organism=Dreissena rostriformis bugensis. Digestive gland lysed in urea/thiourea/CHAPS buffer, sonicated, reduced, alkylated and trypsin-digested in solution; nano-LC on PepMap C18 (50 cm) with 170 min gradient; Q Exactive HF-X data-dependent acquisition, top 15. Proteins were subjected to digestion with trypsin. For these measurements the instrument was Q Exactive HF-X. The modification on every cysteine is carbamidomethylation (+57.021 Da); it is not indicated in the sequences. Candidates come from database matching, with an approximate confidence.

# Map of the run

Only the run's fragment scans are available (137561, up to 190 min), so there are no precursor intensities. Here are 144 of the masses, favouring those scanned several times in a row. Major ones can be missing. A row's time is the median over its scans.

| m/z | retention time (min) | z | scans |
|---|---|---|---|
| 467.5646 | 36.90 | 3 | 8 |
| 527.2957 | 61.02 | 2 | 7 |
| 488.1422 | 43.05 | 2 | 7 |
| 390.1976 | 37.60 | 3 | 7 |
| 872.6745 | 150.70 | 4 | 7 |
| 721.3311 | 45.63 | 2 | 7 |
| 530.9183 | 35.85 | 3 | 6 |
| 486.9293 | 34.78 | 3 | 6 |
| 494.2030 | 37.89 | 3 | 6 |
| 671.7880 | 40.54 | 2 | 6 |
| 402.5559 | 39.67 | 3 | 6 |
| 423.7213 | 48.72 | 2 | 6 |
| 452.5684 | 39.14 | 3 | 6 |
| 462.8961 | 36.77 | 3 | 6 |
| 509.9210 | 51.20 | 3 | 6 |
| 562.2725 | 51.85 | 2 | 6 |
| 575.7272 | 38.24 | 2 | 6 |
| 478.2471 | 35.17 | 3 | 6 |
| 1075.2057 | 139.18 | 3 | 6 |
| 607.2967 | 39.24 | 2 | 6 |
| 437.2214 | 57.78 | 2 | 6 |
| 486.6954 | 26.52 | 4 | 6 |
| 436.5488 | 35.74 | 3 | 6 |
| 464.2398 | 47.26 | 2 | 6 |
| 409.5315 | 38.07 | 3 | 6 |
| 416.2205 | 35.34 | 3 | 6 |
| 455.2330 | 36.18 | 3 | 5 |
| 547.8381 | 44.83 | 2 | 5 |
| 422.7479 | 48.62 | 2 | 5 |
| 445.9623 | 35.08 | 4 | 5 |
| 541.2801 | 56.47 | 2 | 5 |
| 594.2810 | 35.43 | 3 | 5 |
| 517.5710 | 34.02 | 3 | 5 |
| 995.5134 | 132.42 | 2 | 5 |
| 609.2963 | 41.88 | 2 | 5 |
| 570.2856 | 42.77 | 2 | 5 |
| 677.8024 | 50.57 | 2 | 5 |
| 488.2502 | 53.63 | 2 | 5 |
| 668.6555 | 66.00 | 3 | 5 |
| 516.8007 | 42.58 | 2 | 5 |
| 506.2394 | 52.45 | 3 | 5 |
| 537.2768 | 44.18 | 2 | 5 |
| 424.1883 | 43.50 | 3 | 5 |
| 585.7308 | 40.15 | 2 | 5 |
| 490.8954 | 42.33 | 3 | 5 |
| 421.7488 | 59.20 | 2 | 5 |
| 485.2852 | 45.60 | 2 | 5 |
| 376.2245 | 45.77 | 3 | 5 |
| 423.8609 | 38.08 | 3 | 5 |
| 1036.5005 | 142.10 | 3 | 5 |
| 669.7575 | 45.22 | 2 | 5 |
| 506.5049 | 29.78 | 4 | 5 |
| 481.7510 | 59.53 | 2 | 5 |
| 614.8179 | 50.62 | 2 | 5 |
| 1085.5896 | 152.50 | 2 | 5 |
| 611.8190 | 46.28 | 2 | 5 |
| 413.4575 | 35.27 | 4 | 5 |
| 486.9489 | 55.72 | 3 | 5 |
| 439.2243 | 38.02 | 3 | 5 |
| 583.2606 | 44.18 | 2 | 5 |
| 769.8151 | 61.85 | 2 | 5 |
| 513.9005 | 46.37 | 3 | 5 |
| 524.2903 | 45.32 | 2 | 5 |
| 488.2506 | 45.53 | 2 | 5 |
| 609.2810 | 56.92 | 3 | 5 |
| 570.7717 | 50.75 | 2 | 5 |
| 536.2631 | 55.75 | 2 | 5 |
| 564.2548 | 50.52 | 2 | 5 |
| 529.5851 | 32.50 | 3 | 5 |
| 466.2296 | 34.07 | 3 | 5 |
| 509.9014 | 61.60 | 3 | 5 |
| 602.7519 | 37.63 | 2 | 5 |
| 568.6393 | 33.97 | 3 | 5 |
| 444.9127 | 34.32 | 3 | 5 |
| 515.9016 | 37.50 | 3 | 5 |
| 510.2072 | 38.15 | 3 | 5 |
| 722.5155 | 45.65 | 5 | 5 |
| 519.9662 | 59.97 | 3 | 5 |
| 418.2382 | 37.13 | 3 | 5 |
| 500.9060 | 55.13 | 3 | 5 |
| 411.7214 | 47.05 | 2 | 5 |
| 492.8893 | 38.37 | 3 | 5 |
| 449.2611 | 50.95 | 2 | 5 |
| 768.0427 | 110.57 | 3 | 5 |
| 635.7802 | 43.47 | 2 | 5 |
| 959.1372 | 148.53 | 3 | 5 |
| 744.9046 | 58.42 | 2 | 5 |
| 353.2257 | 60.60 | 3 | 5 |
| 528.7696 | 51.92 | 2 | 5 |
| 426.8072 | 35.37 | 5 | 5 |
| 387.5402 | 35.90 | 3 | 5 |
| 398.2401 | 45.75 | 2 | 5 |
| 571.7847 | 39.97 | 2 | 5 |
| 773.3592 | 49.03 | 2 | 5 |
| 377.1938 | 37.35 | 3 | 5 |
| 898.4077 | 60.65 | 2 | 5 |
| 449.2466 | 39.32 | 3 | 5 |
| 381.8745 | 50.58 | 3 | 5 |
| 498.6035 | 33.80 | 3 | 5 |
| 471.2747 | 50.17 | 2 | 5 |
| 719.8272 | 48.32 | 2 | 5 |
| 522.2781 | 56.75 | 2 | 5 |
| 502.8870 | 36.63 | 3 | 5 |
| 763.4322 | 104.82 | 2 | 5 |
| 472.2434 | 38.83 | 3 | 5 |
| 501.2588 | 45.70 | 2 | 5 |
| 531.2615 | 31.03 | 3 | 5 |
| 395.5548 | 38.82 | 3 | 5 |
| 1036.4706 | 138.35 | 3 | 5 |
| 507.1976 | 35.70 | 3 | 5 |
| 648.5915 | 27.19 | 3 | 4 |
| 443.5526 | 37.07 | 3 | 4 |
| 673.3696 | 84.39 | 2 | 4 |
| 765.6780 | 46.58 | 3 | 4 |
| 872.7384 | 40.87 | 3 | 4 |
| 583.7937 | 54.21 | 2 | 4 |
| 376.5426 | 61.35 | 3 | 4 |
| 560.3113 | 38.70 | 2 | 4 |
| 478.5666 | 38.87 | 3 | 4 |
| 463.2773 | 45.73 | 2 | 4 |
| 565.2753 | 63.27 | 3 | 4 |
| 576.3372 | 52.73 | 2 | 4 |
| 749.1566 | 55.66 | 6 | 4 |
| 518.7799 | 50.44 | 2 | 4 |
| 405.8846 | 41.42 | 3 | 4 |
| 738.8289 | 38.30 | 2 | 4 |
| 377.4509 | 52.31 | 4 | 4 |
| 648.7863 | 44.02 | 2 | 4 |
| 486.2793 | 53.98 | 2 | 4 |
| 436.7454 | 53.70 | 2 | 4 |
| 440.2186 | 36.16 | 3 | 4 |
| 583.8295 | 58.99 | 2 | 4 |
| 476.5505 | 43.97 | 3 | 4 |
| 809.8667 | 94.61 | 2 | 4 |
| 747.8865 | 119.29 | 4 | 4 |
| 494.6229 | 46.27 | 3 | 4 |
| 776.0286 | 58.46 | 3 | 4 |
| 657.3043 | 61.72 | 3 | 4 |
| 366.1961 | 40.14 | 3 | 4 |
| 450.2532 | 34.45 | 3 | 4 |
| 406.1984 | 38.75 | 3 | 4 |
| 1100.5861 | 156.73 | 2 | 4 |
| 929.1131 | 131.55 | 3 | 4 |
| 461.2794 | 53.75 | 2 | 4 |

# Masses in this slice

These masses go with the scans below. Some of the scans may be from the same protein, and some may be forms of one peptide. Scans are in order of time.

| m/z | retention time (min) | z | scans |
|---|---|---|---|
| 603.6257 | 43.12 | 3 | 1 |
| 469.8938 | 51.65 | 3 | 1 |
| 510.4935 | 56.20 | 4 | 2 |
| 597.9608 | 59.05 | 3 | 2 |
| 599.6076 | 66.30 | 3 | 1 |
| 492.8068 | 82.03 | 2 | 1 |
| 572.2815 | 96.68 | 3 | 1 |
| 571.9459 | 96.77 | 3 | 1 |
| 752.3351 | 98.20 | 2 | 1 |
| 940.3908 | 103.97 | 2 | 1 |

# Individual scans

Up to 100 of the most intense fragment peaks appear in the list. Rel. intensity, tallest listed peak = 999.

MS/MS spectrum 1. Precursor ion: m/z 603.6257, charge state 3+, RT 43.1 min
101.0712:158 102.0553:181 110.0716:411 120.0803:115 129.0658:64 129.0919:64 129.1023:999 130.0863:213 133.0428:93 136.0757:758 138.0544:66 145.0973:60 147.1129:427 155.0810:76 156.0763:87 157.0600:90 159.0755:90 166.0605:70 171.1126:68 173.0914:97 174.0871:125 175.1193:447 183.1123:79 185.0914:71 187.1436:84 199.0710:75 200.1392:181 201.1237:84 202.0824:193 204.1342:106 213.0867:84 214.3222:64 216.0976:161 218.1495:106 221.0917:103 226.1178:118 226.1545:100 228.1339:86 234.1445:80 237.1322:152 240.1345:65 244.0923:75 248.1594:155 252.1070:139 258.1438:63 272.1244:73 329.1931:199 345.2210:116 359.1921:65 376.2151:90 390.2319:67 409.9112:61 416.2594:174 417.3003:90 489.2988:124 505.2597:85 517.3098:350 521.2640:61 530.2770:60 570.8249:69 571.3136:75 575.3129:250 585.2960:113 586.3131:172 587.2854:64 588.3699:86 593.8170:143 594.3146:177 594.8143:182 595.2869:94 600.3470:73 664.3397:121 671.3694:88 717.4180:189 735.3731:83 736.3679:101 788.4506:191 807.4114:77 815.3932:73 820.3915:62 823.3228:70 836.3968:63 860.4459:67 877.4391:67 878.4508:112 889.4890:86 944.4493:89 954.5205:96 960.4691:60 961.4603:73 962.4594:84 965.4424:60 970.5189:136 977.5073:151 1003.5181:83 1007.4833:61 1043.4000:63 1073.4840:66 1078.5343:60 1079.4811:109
Rank 1: YGNGPKPTEEAM(+15.99)TAAVR with an M+1 precursor
Probability: 0.99
Peak identities: 136.0757 = Imm-Y | 175.1193 = y1 | 517.3098 = y5 | 102.0553 = Imm-E | 416.2594 = y4 | 664.3397 = y6 | 345.2210 = y3 | 221.0917 = b2 | 944.4493 = b9 | 735.3731 = y7 | 815.3932 = b8 | 600.3470 = y6-CH4SO | 1073.4840 = b10 | 359.1921 = y7-H2O²⁺ | 587.2854 = y11-H2O²⁺

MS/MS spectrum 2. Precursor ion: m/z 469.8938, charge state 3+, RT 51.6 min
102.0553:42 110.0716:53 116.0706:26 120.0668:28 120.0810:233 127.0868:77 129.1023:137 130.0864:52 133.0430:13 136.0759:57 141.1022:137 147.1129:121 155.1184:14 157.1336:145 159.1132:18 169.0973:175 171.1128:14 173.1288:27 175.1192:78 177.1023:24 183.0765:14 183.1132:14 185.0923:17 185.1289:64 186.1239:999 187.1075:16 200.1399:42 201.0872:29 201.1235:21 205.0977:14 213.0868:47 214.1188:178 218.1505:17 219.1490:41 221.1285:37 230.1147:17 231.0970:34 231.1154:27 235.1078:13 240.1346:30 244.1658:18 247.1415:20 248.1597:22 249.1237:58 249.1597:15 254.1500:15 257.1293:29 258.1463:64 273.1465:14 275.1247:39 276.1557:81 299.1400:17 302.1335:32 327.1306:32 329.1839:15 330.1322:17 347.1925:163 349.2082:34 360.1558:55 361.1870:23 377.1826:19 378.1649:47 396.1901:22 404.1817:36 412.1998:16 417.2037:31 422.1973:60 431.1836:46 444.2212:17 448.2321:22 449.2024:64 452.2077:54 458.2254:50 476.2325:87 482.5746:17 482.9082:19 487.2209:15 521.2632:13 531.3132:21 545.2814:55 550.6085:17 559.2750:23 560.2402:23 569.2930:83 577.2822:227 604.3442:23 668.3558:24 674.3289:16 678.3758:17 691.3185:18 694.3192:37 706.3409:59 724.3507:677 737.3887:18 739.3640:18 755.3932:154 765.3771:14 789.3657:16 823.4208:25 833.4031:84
Rank 1: IDMVAHYTEAEK with an M+1 precursor
Probability: 0.90
Peak identities: 577.2822 = y5 | 347.1925 = y3 | 129.1023 = y1-H2O | 147.1129 = y1 | 476.2325 = y4 | 276.1557 = y2 | 258.1463 = y2-H2O | 136.0759 = Imm-Y | 360.1558 = b3 | 110.0716 = Imm-H | 130.0864 = y1-NH3 | 458.2254 = y4-H2O | 102.0553 = Imm-E | 559.2750 = y5-H2O | 201.1235 = a2 | 329.1839 = y3-H2O

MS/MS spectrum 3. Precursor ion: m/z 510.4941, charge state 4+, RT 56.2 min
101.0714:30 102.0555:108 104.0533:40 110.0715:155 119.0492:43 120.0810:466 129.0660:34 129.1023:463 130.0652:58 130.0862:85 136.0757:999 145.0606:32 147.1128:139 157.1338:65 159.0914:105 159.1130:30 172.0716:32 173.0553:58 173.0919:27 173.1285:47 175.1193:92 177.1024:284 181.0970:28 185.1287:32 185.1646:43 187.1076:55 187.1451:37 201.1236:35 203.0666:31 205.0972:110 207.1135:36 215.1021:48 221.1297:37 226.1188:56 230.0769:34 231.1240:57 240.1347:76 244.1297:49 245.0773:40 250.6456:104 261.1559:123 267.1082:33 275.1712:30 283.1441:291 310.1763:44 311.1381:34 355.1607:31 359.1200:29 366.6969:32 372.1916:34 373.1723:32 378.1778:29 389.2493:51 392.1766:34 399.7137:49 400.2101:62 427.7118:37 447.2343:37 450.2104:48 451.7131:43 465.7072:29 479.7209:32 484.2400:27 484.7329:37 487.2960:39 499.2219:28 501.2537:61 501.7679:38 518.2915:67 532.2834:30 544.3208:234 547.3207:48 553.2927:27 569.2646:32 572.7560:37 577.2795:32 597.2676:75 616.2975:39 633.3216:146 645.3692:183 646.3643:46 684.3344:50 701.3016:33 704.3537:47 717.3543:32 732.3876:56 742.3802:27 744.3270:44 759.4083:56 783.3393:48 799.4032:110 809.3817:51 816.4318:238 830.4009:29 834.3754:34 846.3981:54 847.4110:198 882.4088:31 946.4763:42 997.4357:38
Rank 1: YFSDKHEWVDVDEKNK
Probability: 0.99
Peak identities: 136.0757 = Imm-Y | 120.0810 = Imm-F | 129.1023 = y1-H2O | 283.1441 = y7³⁺ | 847.4110 = y7 | 110.0715 = Imm-H | 633.3216 = y5 | 147.1128 = y1 | 261.1559 = y2 | 102.0555 = Imm-E | 159.0914 = Imm-W | 250.6456 = y4-H2O²⁺ | 130.0862 = y1-NH3 | 518.2915 = y4 | 732.3876 = y6 | 187.1076 = int(VD-CO) | 389.2493 = y3 | 244.1297 = y2-NH3 | 215.1021 = int(VD) | 946.4763 = y8 | 245.0773 = int(DE) | 616.2975 = y5-NH3 | 311.1381 = b2 | 267.1082 = int(HE) | 373.1723 = int(DEK) | 366.6969 = y6²⁺ | 203.0666 = int(SD) | 355.1607 = int(DEK-H2O)

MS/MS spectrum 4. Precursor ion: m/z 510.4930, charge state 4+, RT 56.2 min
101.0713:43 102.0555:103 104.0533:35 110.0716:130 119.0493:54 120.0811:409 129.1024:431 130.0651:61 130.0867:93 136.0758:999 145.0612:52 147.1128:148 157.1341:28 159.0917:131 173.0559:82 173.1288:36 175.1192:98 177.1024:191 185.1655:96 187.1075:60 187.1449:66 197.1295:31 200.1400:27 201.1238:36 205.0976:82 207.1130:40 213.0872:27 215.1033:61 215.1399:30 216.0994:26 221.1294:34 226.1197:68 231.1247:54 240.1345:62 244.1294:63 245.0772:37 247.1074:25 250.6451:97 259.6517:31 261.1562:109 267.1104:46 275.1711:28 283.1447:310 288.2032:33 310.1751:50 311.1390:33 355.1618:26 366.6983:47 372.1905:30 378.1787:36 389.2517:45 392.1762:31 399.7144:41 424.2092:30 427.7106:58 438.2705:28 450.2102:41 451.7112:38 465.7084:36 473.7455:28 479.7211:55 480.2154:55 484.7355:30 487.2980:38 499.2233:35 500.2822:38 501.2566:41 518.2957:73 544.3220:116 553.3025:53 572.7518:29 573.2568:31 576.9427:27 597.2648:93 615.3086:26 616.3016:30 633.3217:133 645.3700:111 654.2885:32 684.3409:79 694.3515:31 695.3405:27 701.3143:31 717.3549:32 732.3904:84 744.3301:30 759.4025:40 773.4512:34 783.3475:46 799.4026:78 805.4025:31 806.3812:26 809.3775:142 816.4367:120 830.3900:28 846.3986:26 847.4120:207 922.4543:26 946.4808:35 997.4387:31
The same precursor as scan 3 and at about the same time. Recurring here: scan 3's y3, y4, y5, y6, y6²⁺, y7, y7³⁺ and y8.
Rank 1: YFSDKHEWVDVDEKNK
Probability: 0.99
Peak identities: 136.0758 = Imm-Y | 129.1024 = y1-H2O | 120.0811 = Imm-F | 283.1447 = y7³⁺ | 847.4120 = y7 | 147.1128 = y1 | 633.3217 = y5 | 159.0917 = Imm-W | 110.0716 = Imm-H | 261.1562 = y2 | 102.0555 = Imm-E | 250.6451 = y4-H2O²⁺ | 130.0867 = y1-NH3 | 732.3904 = y6 | 518.2957 = y4 | 244.1294 = y2-NH3 | 215.1033 = int(VD) | 187.1075 = int(VD-CO) | 366.6983 = y6²⁺ | 267.1104 = int(HE) | 389.2517 = y3 | 500.2822 = y4-H2O | 245.0772 = int(DE) | 946.4808 = y8 | 311.1390 = b2 | 654.2885 = b10²⁺ | 259.6517 = y4²⁺ | 424.2092 = y7²⁺ | 616.3016 = y5-NH3 | 372.1905 = int(EKN) | 473.7455 = y8²⁺ | 830.3900 = y7-NH3 | 576.9427 = y14³⁺ | 615.3086 = y5-H2O

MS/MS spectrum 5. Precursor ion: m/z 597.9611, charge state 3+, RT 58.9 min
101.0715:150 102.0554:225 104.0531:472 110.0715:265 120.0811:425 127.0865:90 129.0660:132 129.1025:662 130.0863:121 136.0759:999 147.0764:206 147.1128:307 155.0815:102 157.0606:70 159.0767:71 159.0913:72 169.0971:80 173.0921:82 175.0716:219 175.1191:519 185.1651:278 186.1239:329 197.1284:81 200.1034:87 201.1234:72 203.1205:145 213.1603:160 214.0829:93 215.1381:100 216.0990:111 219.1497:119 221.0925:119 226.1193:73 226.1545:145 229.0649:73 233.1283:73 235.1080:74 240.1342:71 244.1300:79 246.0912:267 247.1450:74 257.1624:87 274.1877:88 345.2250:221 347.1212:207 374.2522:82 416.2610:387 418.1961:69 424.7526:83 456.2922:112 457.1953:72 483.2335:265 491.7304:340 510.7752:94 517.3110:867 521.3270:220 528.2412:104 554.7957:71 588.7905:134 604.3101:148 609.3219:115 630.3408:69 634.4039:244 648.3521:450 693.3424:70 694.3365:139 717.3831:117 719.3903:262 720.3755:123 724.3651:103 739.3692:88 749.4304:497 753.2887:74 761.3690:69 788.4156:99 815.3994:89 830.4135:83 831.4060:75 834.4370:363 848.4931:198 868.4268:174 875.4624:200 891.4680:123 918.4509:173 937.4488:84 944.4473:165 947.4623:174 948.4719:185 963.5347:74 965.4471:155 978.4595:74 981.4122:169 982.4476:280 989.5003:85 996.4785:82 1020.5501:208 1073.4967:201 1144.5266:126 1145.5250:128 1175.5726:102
Rank 1: YGNGPKPTEEAMTAAVR
Probability: 0.99
Peak identities: 136.0759 = Imm-Y | 517.3110 = y5 | 175.1191 = y1 | 104.0531 = Imm-M | 648.3521 = y6 | 416.2610 = y4 | 719.3903 = y7 | 102.0554 = Imm-E | 345.2250 = y3 | 1073.4967 = b10 | 944.4473 = b9 | 1145.5250 = b11 iso1 | 1144.5266 = b11 | 720.3755 = y14-H2O²⁺ | 221.0925 = b2 | 528.2412 = b10-H2O²⁺ | 1175.5726 = y11 | 815.3994 = b8 | 274.1877 = y2 | 257.1624 = y2-NH3 | 830.4135 = y8-H2O | 244.1300 = int(TAA) | 831.4060 = y8-NH3 | 226.1193 = int(TAA-H2O) | 457.1953 = int(PTEE) | 630.3408 = y6-H2O

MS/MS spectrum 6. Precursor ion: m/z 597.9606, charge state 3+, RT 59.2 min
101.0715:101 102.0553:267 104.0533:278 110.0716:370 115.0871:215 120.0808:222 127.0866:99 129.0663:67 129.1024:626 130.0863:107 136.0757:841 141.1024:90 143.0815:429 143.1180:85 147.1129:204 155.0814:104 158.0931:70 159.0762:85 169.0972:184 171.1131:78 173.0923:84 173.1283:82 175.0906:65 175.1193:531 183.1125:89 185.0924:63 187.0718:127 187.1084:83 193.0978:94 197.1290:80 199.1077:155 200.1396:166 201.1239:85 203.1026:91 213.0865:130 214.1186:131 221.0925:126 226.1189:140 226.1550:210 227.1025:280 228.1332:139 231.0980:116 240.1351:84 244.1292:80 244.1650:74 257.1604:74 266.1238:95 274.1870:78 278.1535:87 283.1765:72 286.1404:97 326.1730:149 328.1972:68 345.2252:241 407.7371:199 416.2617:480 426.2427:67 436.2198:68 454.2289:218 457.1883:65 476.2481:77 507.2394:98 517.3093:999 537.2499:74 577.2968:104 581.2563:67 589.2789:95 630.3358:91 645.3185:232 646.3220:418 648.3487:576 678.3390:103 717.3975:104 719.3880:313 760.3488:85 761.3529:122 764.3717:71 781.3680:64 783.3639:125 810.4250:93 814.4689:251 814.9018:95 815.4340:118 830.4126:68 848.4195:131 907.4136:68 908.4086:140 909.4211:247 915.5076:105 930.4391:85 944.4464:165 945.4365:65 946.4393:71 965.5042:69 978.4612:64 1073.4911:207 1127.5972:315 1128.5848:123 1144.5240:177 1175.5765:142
Same precursor as scan 5 and at about the same time. The peaks in common include scan 5's y1, y2, y3, y4, y5, y6, y7 and y11.
Rank 1: YGNGPKPTEEAMTAAVR
Probability: 0.99
Peak identities: 517.3093 = y5 | 136.0757 = Imm-Y | 648.3487 = y6 | 175.1193 = y1 | 416.2617 = y4 | 719.3880 = y7 | 104.0533 = Imm-M | 102.0553 = Imm-E | 345.2252 = y3 | 1073.4911 = b10 | 1144.5240 = b11 | 944.4464 = b9 | 1175.5765 = y11 | 226.1189 = int(TAA-H2O) | 221.0925 = b2 | 814.9018 = y16²⁺ | 193.0978 = a2 | 630.3358 = y6-H2O | 244.1292 = int(TAA) | 274.1870 = y2 | 537.2499 = b10²⁺ | 257.1604 = y2-NH3 | 283.1765 = int(GPK) | 158.0931 = y1-NH3 | 328.1972 = y3-NH3 | 830.4126 = y8-H2O

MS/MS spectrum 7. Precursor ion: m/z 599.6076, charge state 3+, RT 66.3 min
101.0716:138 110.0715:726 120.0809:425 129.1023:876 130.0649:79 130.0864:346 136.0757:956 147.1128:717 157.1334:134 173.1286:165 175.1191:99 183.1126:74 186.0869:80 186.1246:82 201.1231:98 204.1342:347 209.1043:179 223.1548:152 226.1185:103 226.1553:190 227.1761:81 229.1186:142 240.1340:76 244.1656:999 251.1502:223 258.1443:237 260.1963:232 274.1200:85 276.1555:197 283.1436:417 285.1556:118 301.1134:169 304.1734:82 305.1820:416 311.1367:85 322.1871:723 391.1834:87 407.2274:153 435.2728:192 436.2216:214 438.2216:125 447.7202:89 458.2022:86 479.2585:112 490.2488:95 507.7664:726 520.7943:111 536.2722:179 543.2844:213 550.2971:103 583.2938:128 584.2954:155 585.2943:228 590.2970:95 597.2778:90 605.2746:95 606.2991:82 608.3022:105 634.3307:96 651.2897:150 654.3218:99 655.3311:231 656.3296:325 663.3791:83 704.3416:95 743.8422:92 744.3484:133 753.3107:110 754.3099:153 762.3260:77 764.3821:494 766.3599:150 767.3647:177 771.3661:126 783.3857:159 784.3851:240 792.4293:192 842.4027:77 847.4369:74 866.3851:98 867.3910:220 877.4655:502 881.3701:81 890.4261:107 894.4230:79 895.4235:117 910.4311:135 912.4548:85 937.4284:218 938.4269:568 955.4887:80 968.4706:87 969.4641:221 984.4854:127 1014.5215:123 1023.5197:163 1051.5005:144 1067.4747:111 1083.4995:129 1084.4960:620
Compared with scan 4, this peptide measures about 242.14 Da lighter. The peaks in common include scan 4's b2 and y1. Shifted by that mass: that scan's y4 to 276.1555 (y2 here), y5 to 391.1834 (y3 here), y6 to 490.2488 (y4 here), y7 to 605.2746 (y5 here), y8 to 704.3416 (y6 here).
Rank 1: YFSDKHEWVDVDEK
Probability: 0.99
Peak identities: 136.0757 = Imm-Y | 129.1023 = y1-H2O | 110.0715 = Imm-H | 147.1128 = y1 | 120.0809 = Imm-F | 283.1436 = a2 | 130.0864 = y1-NH3 | 258.1443 = y2-H2O | 276.1555 = y2 | 744.3484 = y12²⁺ iso1 | 890.4261 = y7 | 704.3416 = y6 | 605.2746 = y5 | 490.2488 = y4 | 743.8422 = y12²⁺ | 391.1834 = y3 | 311.1367 = b2
Probably mixed in: IAHLLDEYPK, charge 2, m/z 599.83; its peaks: 244.1656 = y2 | 322.1871 = b3 | 407.2274 = y3 | 435.2728 = b4 | 536.2722 = y4 | 663.3791 = b6 | 764.3821 = y6 | 877.4655 = y7 | 955.4887 = b8 | 1014.5215 = y8

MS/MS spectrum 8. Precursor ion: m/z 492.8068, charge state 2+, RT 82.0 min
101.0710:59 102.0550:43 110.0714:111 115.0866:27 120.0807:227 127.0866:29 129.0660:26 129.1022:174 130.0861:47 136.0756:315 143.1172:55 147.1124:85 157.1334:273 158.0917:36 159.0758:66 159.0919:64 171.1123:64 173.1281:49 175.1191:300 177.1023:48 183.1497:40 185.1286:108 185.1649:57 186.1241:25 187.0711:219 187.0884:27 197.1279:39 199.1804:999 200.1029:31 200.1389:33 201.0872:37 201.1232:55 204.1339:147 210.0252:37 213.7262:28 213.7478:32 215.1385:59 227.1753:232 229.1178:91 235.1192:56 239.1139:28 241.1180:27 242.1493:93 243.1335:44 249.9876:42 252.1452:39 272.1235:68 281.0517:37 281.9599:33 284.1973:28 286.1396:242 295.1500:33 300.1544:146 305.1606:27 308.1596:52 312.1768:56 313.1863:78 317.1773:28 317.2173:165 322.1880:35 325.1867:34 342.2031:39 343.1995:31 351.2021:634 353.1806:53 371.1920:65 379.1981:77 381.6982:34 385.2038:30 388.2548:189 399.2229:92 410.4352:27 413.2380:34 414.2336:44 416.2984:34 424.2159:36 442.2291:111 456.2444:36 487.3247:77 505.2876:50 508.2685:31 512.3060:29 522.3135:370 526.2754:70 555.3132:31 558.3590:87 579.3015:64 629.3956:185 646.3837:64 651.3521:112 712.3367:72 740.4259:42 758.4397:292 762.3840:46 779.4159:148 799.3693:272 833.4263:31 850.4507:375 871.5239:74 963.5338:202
Rank 1: LLEAAVALGK
Probability: 0.99
Peak identities: 199.1804 = a2 | 758.4397 = y8 | 227.1753 = b2 | 388.2548 = y4 | 629.3956 = y7 | 129.1022 = y1-H2O | 317.2173 = y3 | 204.1339 = y2 | 242.1493 = int(AAV) | 558.3590 = y6 | 147.1124 = y1 | 313.1863 = int(AAVA) | 487.3247 = y5 | 871.5239 = y9 | 272.1235 = int(EAA) | 371.1920 = int(EAAV) | 130.0861 = y1-NH3 | 102.0550 = Imm-E | 740.4259 = y8-H2O | 284.1973 = int(VAL) | 186.1241 = y2-H2O

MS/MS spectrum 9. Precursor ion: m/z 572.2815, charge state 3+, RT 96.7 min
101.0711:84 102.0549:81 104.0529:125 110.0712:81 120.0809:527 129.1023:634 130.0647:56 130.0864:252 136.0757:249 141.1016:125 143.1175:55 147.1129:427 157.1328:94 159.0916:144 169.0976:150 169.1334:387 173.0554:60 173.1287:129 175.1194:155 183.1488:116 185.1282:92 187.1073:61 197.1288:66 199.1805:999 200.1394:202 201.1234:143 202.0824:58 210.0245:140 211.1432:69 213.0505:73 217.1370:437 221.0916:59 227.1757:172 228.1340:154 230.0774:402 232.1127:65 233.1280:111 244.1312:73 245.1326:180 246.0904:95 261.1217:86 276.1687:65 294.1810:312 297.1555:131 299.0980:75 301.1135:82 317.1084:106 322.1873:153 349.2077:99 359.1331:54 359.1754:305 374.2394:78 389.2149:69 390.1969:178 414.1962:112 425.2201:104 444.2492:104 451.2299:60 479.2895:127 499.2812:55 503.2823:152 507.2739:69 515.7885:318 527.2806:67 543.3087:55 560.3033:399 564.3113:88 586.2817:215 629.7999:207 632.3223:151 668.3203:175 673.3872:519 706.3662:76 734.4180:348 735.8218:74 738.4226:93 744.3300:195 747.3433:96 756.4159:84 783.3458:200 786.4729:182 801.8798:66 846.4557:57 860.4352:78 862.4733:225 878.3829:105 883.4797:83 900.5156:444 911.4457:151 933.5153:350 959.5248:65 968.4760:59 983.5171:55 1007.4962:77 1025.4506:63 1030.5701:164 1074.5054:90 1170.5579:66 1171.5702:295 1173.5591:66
Rank 1: LINDSPYKDGWMFK with an M+1 precursor
Probability: 0.99
Peak identities: 199.1805 = a2 | 129.1023 = y1-H2O | 120.0809 = Imm-F | 147.1129 = y1 | 294.1810 = y2 | 1171.5702 = y9 | 130.0864 = y1-NH3 | 136.0757 = Imm-Y | 586.2817 = y9²⁺ | 629.7999 = y10²⁺ | 783.3458 = y6 | 744.3300 = y12²⁺ | 668.3203 = y5 | 227.1757 = b2 | 911.4457 = y7 | 159.0916 = Imm-W | 104.0529 = Imm-M | 317.1084 = int(NDS) | 425.2201 = y3 | 747.3433 = int(PYKDGW) | 1074.5054 = y8 | 299.0980 = int(NDS-H2O) | 735.8218 = y12-NH3²⁺ | 389.2149 = int(PYK) | 276.1687 = y2-H2O | 359.1331 = int(DGW)

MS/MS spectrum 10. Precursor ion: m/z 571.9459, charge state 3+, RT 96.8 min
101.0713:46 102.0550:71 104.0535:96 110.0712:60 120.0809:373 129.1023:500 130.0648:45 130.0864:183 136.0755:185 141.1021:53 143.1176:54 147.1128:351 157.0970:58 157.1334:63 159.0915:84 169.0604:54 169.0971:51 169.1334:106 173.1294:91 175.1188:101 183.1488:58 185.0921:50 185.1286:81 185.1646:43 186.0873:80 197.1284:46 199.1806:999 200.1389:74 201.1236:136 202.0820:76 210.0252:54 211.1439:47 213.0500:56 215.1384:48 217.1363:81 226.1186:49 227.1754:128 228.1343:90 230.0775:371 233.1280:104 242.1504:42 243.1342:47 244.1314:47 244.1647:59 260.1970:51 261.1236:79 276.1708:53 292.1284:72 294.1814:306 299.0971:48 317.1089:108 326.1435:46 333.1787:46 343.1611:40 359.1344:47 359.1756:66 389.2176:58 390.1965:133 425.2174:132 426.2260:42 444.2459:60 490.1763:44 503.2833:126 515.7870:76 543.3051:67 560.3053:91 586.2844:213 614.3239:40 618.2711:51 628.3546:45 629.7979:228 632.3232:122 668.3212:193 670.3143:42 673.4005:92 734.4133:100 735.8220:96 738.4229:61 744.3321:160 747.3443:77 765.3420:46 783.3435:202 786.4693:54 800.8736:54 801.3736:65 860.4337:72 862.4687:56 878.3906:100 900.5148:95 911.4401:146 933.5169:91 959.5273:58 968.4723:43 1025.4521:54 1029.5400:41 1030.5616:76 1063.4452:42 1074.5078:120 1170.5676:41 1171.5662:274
Rank 1: LINDSPYKDGWMFK
Probability: 0.99
Peak identities: 199.1806 = a2 | 129.1023 = y1-H2O | 120.0809 = Imm-F | 230.0775 = int(ND) | 147.1128 = y1 | 294.1814 = y2 | 1171.5662 = y9 | 629.7979 = y10²⁺ | 586.2844 = y9²⁺ | 783.3435 = y6 | 668.3212 = y5 | 136.0755 = Imm-Y | 130.0864 = y1-NH3 | 744.3321 = y12²⁺ | 911.4401 = y7 | 425.2174 = y3 | 227.1754 = b2 | 1074.5078 = y8 | 317.1089 = int(NDS) | 233.1280 = int(PY-CO) | 735.8220 = y12-NH3²⁺ | 104.0535 = Imm-M | 228.1343 = int(IN) | 159.0915 = Imm-W | 261.1236 = int(PY) | 747.3443 = int(PYKDGW) | 202.0820 = int(ND-CO) | 200.1389 = int(IN-CO) | 801.3736 = y13²⁺ iso1 | 157.0970 = int(SP-CO) | 389.2176 = int(PYK) | 800.8736 = y13²⁺ | 276.1708 = y2-H2O | 185.0921 = int(SP) | 299.0971 = int(NDS-H2O) | 359.1344 = int(DGW) | 765.3420 = y6-H2O | 490.1763 = int(DGWM) | 343.1611 = int(IND)

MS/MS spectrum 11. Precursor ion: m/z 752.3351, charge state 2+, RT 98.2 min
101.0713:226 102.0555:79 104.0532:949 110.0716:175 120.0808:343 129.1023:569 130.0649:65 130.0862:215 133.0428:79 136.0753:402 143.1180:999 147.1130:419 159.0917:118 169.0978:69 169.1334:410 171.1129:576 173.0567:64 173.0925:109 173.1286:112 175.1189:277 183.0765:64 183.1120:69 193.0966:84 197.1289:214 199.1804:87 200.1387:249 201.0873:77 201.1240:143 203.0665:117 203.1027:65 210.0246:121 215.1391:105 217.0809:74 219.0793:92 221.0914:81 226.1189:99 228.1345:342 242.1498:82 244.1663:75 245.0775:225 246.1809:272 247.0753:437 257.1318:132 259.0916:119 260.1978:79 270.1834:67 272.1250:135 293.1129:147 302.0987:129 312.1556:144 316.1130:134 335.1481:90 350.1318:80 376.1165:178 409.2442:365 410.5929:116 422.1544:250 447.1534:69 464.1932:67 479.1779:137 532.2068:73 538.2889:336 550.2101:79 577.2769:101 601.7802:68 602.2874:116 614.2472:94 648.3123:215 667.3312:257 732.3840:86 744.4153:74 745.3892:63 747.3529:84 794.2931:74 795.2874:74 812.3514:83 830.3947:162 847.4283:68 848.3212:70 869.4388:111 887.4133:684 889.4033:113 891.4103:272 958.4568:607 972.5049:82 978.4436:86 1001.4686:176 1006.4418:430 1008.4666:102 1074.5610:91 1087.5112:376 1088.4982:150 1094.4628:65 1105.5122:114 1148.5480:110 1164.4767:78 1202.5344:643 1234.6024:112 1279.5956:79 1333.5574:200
Rank 1: GLMDEAGYEEYVK
Probability: 0.99
Peak identities: 143.1180 = a2 | 104.0532 = Imm-M | 887.4133 = y7 | 1202.5344 = y10 | 958.4568 = y8 | 171.1129 = b2 | 129.1023 = y1-H2O | 147.1130 = y1 | 136.0753 = Imm-Y | 1087.5112 = y9 | 409.2442 = y3 | 538.2889 = y4 | 246.1809 = y2 | 667.3312 = y5 | 422.1544 = int(YEE) | 130.0862 = y1-NH3 | 1333.5574 = y11 | 376.1165 = int(MDE) | 830.3947 = y6 | 479.1779 = int(GYEE) | 316.1130 = int(DEA) | 102.0555 = Imm-E | 447.1534 = int(MDEA)

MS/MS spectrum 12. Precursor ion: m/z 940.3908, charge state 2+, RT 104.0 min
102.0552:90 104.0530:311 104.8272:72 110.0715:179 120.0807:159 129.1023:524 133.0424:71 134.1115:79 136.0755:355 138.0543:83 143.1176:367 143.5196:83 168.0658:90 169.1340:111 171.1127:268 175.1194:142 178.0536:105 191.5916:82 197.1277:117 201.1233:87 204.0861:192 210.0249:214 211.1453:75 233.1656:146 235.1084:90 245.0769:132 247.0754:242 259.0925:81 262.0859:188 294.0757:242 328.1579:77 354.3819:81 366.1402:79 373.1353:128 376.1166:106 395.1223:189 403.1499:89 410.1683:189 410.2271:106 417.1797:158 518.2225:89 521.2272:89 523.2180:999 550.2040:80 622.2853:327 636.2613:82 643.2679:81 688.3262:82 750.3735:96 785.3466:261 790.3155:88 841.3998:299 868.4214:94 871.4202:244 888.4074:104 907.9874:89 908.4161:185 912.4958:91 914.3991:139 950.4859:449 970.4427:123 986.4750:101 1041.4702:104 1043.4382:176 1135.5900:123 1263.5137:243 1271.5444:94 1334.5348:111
Against scan 11, this peptide measures about 376.11 Da heavier. The peaks in common include that scan's b2. Shifted by that mass: scan 11's y1 to 523.2180 (y4 here), y2 to 622.2853 (y5 here), y3 to 785.3466 (y6 here), y4 to 914.3991 (y7 here), y5 to 1043.4382 (y8 here).
Rank 1: GLMDEAGYEEYVKTCD
Probability: 0.99
Peak identities: 523.2180 = y4 | 143.1176 = a2 | 136.0755 = Imm-Y | 622.2853 = y5 | 104.0530 = Imm-M | 171.1127 = b2 | 785.3466 = y6 | 1263.5137 = y10 | 294.0757 = y2 | 395.1223 = y3 | 1043.4382 = y8 | 417.1797 = b4 | 914.3991 = y7 | 373.1353 = int(DEAG) | 376.1166 = int(MDE) | 102.0552 = Imm-E | 521.2272 = int(EEYV) | 133.0424 = Imm-C(cam)

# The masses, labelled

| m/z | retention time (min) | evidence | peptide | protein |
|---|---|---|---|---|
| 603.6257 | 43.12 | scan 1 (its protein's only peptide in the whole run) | YGNGPKPTEEAM(+15.99)TAAVR with an M+1 precursor | Uncharacterized protein (A0A9D4EL41) (rests on one peptide) |
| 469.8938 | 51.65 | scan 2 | IDMVAHYTEAEK with an M+1 precursor | - |
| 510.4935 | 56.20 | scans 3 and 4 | YFSDKHEWVDVDEKNK | Glycine cleavage system H protein (A0A9D4E3X1) |
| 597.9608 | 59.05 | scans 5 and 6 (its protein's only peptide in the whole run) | YGNGPKPTEEAMTAAVR | Uncharacterized protein (A0A9D4EL41) (rests on one peptide) |
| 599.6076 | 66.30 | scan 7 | YFSDKHEWVDVDEK | Glycine cleavage system H protein (A0A9D4E3X1) |
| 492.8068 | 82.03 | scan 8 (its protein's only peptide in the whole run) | LLEAAVALGK | aralkylamine N-acetyltransferase (A0A9D4GLN2) (rests on one peptide) |
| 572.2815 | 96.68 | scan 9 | LINDSPYKDGWMFK with an M+1 precursor | Glycine cleavage system H protein (A0A9D4E3X1) |
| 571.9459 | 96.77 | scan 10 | LINDSPYKDGWMFK | Glycine cleavage system H protein (A0A9D4E3X1) |
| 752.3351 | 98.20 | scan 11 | GLMDEAGYEEYVK | Glycine cleavage system H protein (A0A9D4E3X1) |
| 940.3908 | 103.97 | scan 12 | GLMDEAGYEEYVKTCD | Glycine cleavage system H protein (A0A9D4E3X1) |

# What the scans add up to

- Scans 3, 4, 7, 9, 10, 11 and 12: 5 peptides of Glycine cleavage system H protein (DPMN_174754, A0A9D4E3X1, Dreissena polymorpha). These scans cover residues 46-61, 129-142 and 153-168 of its 168 residues.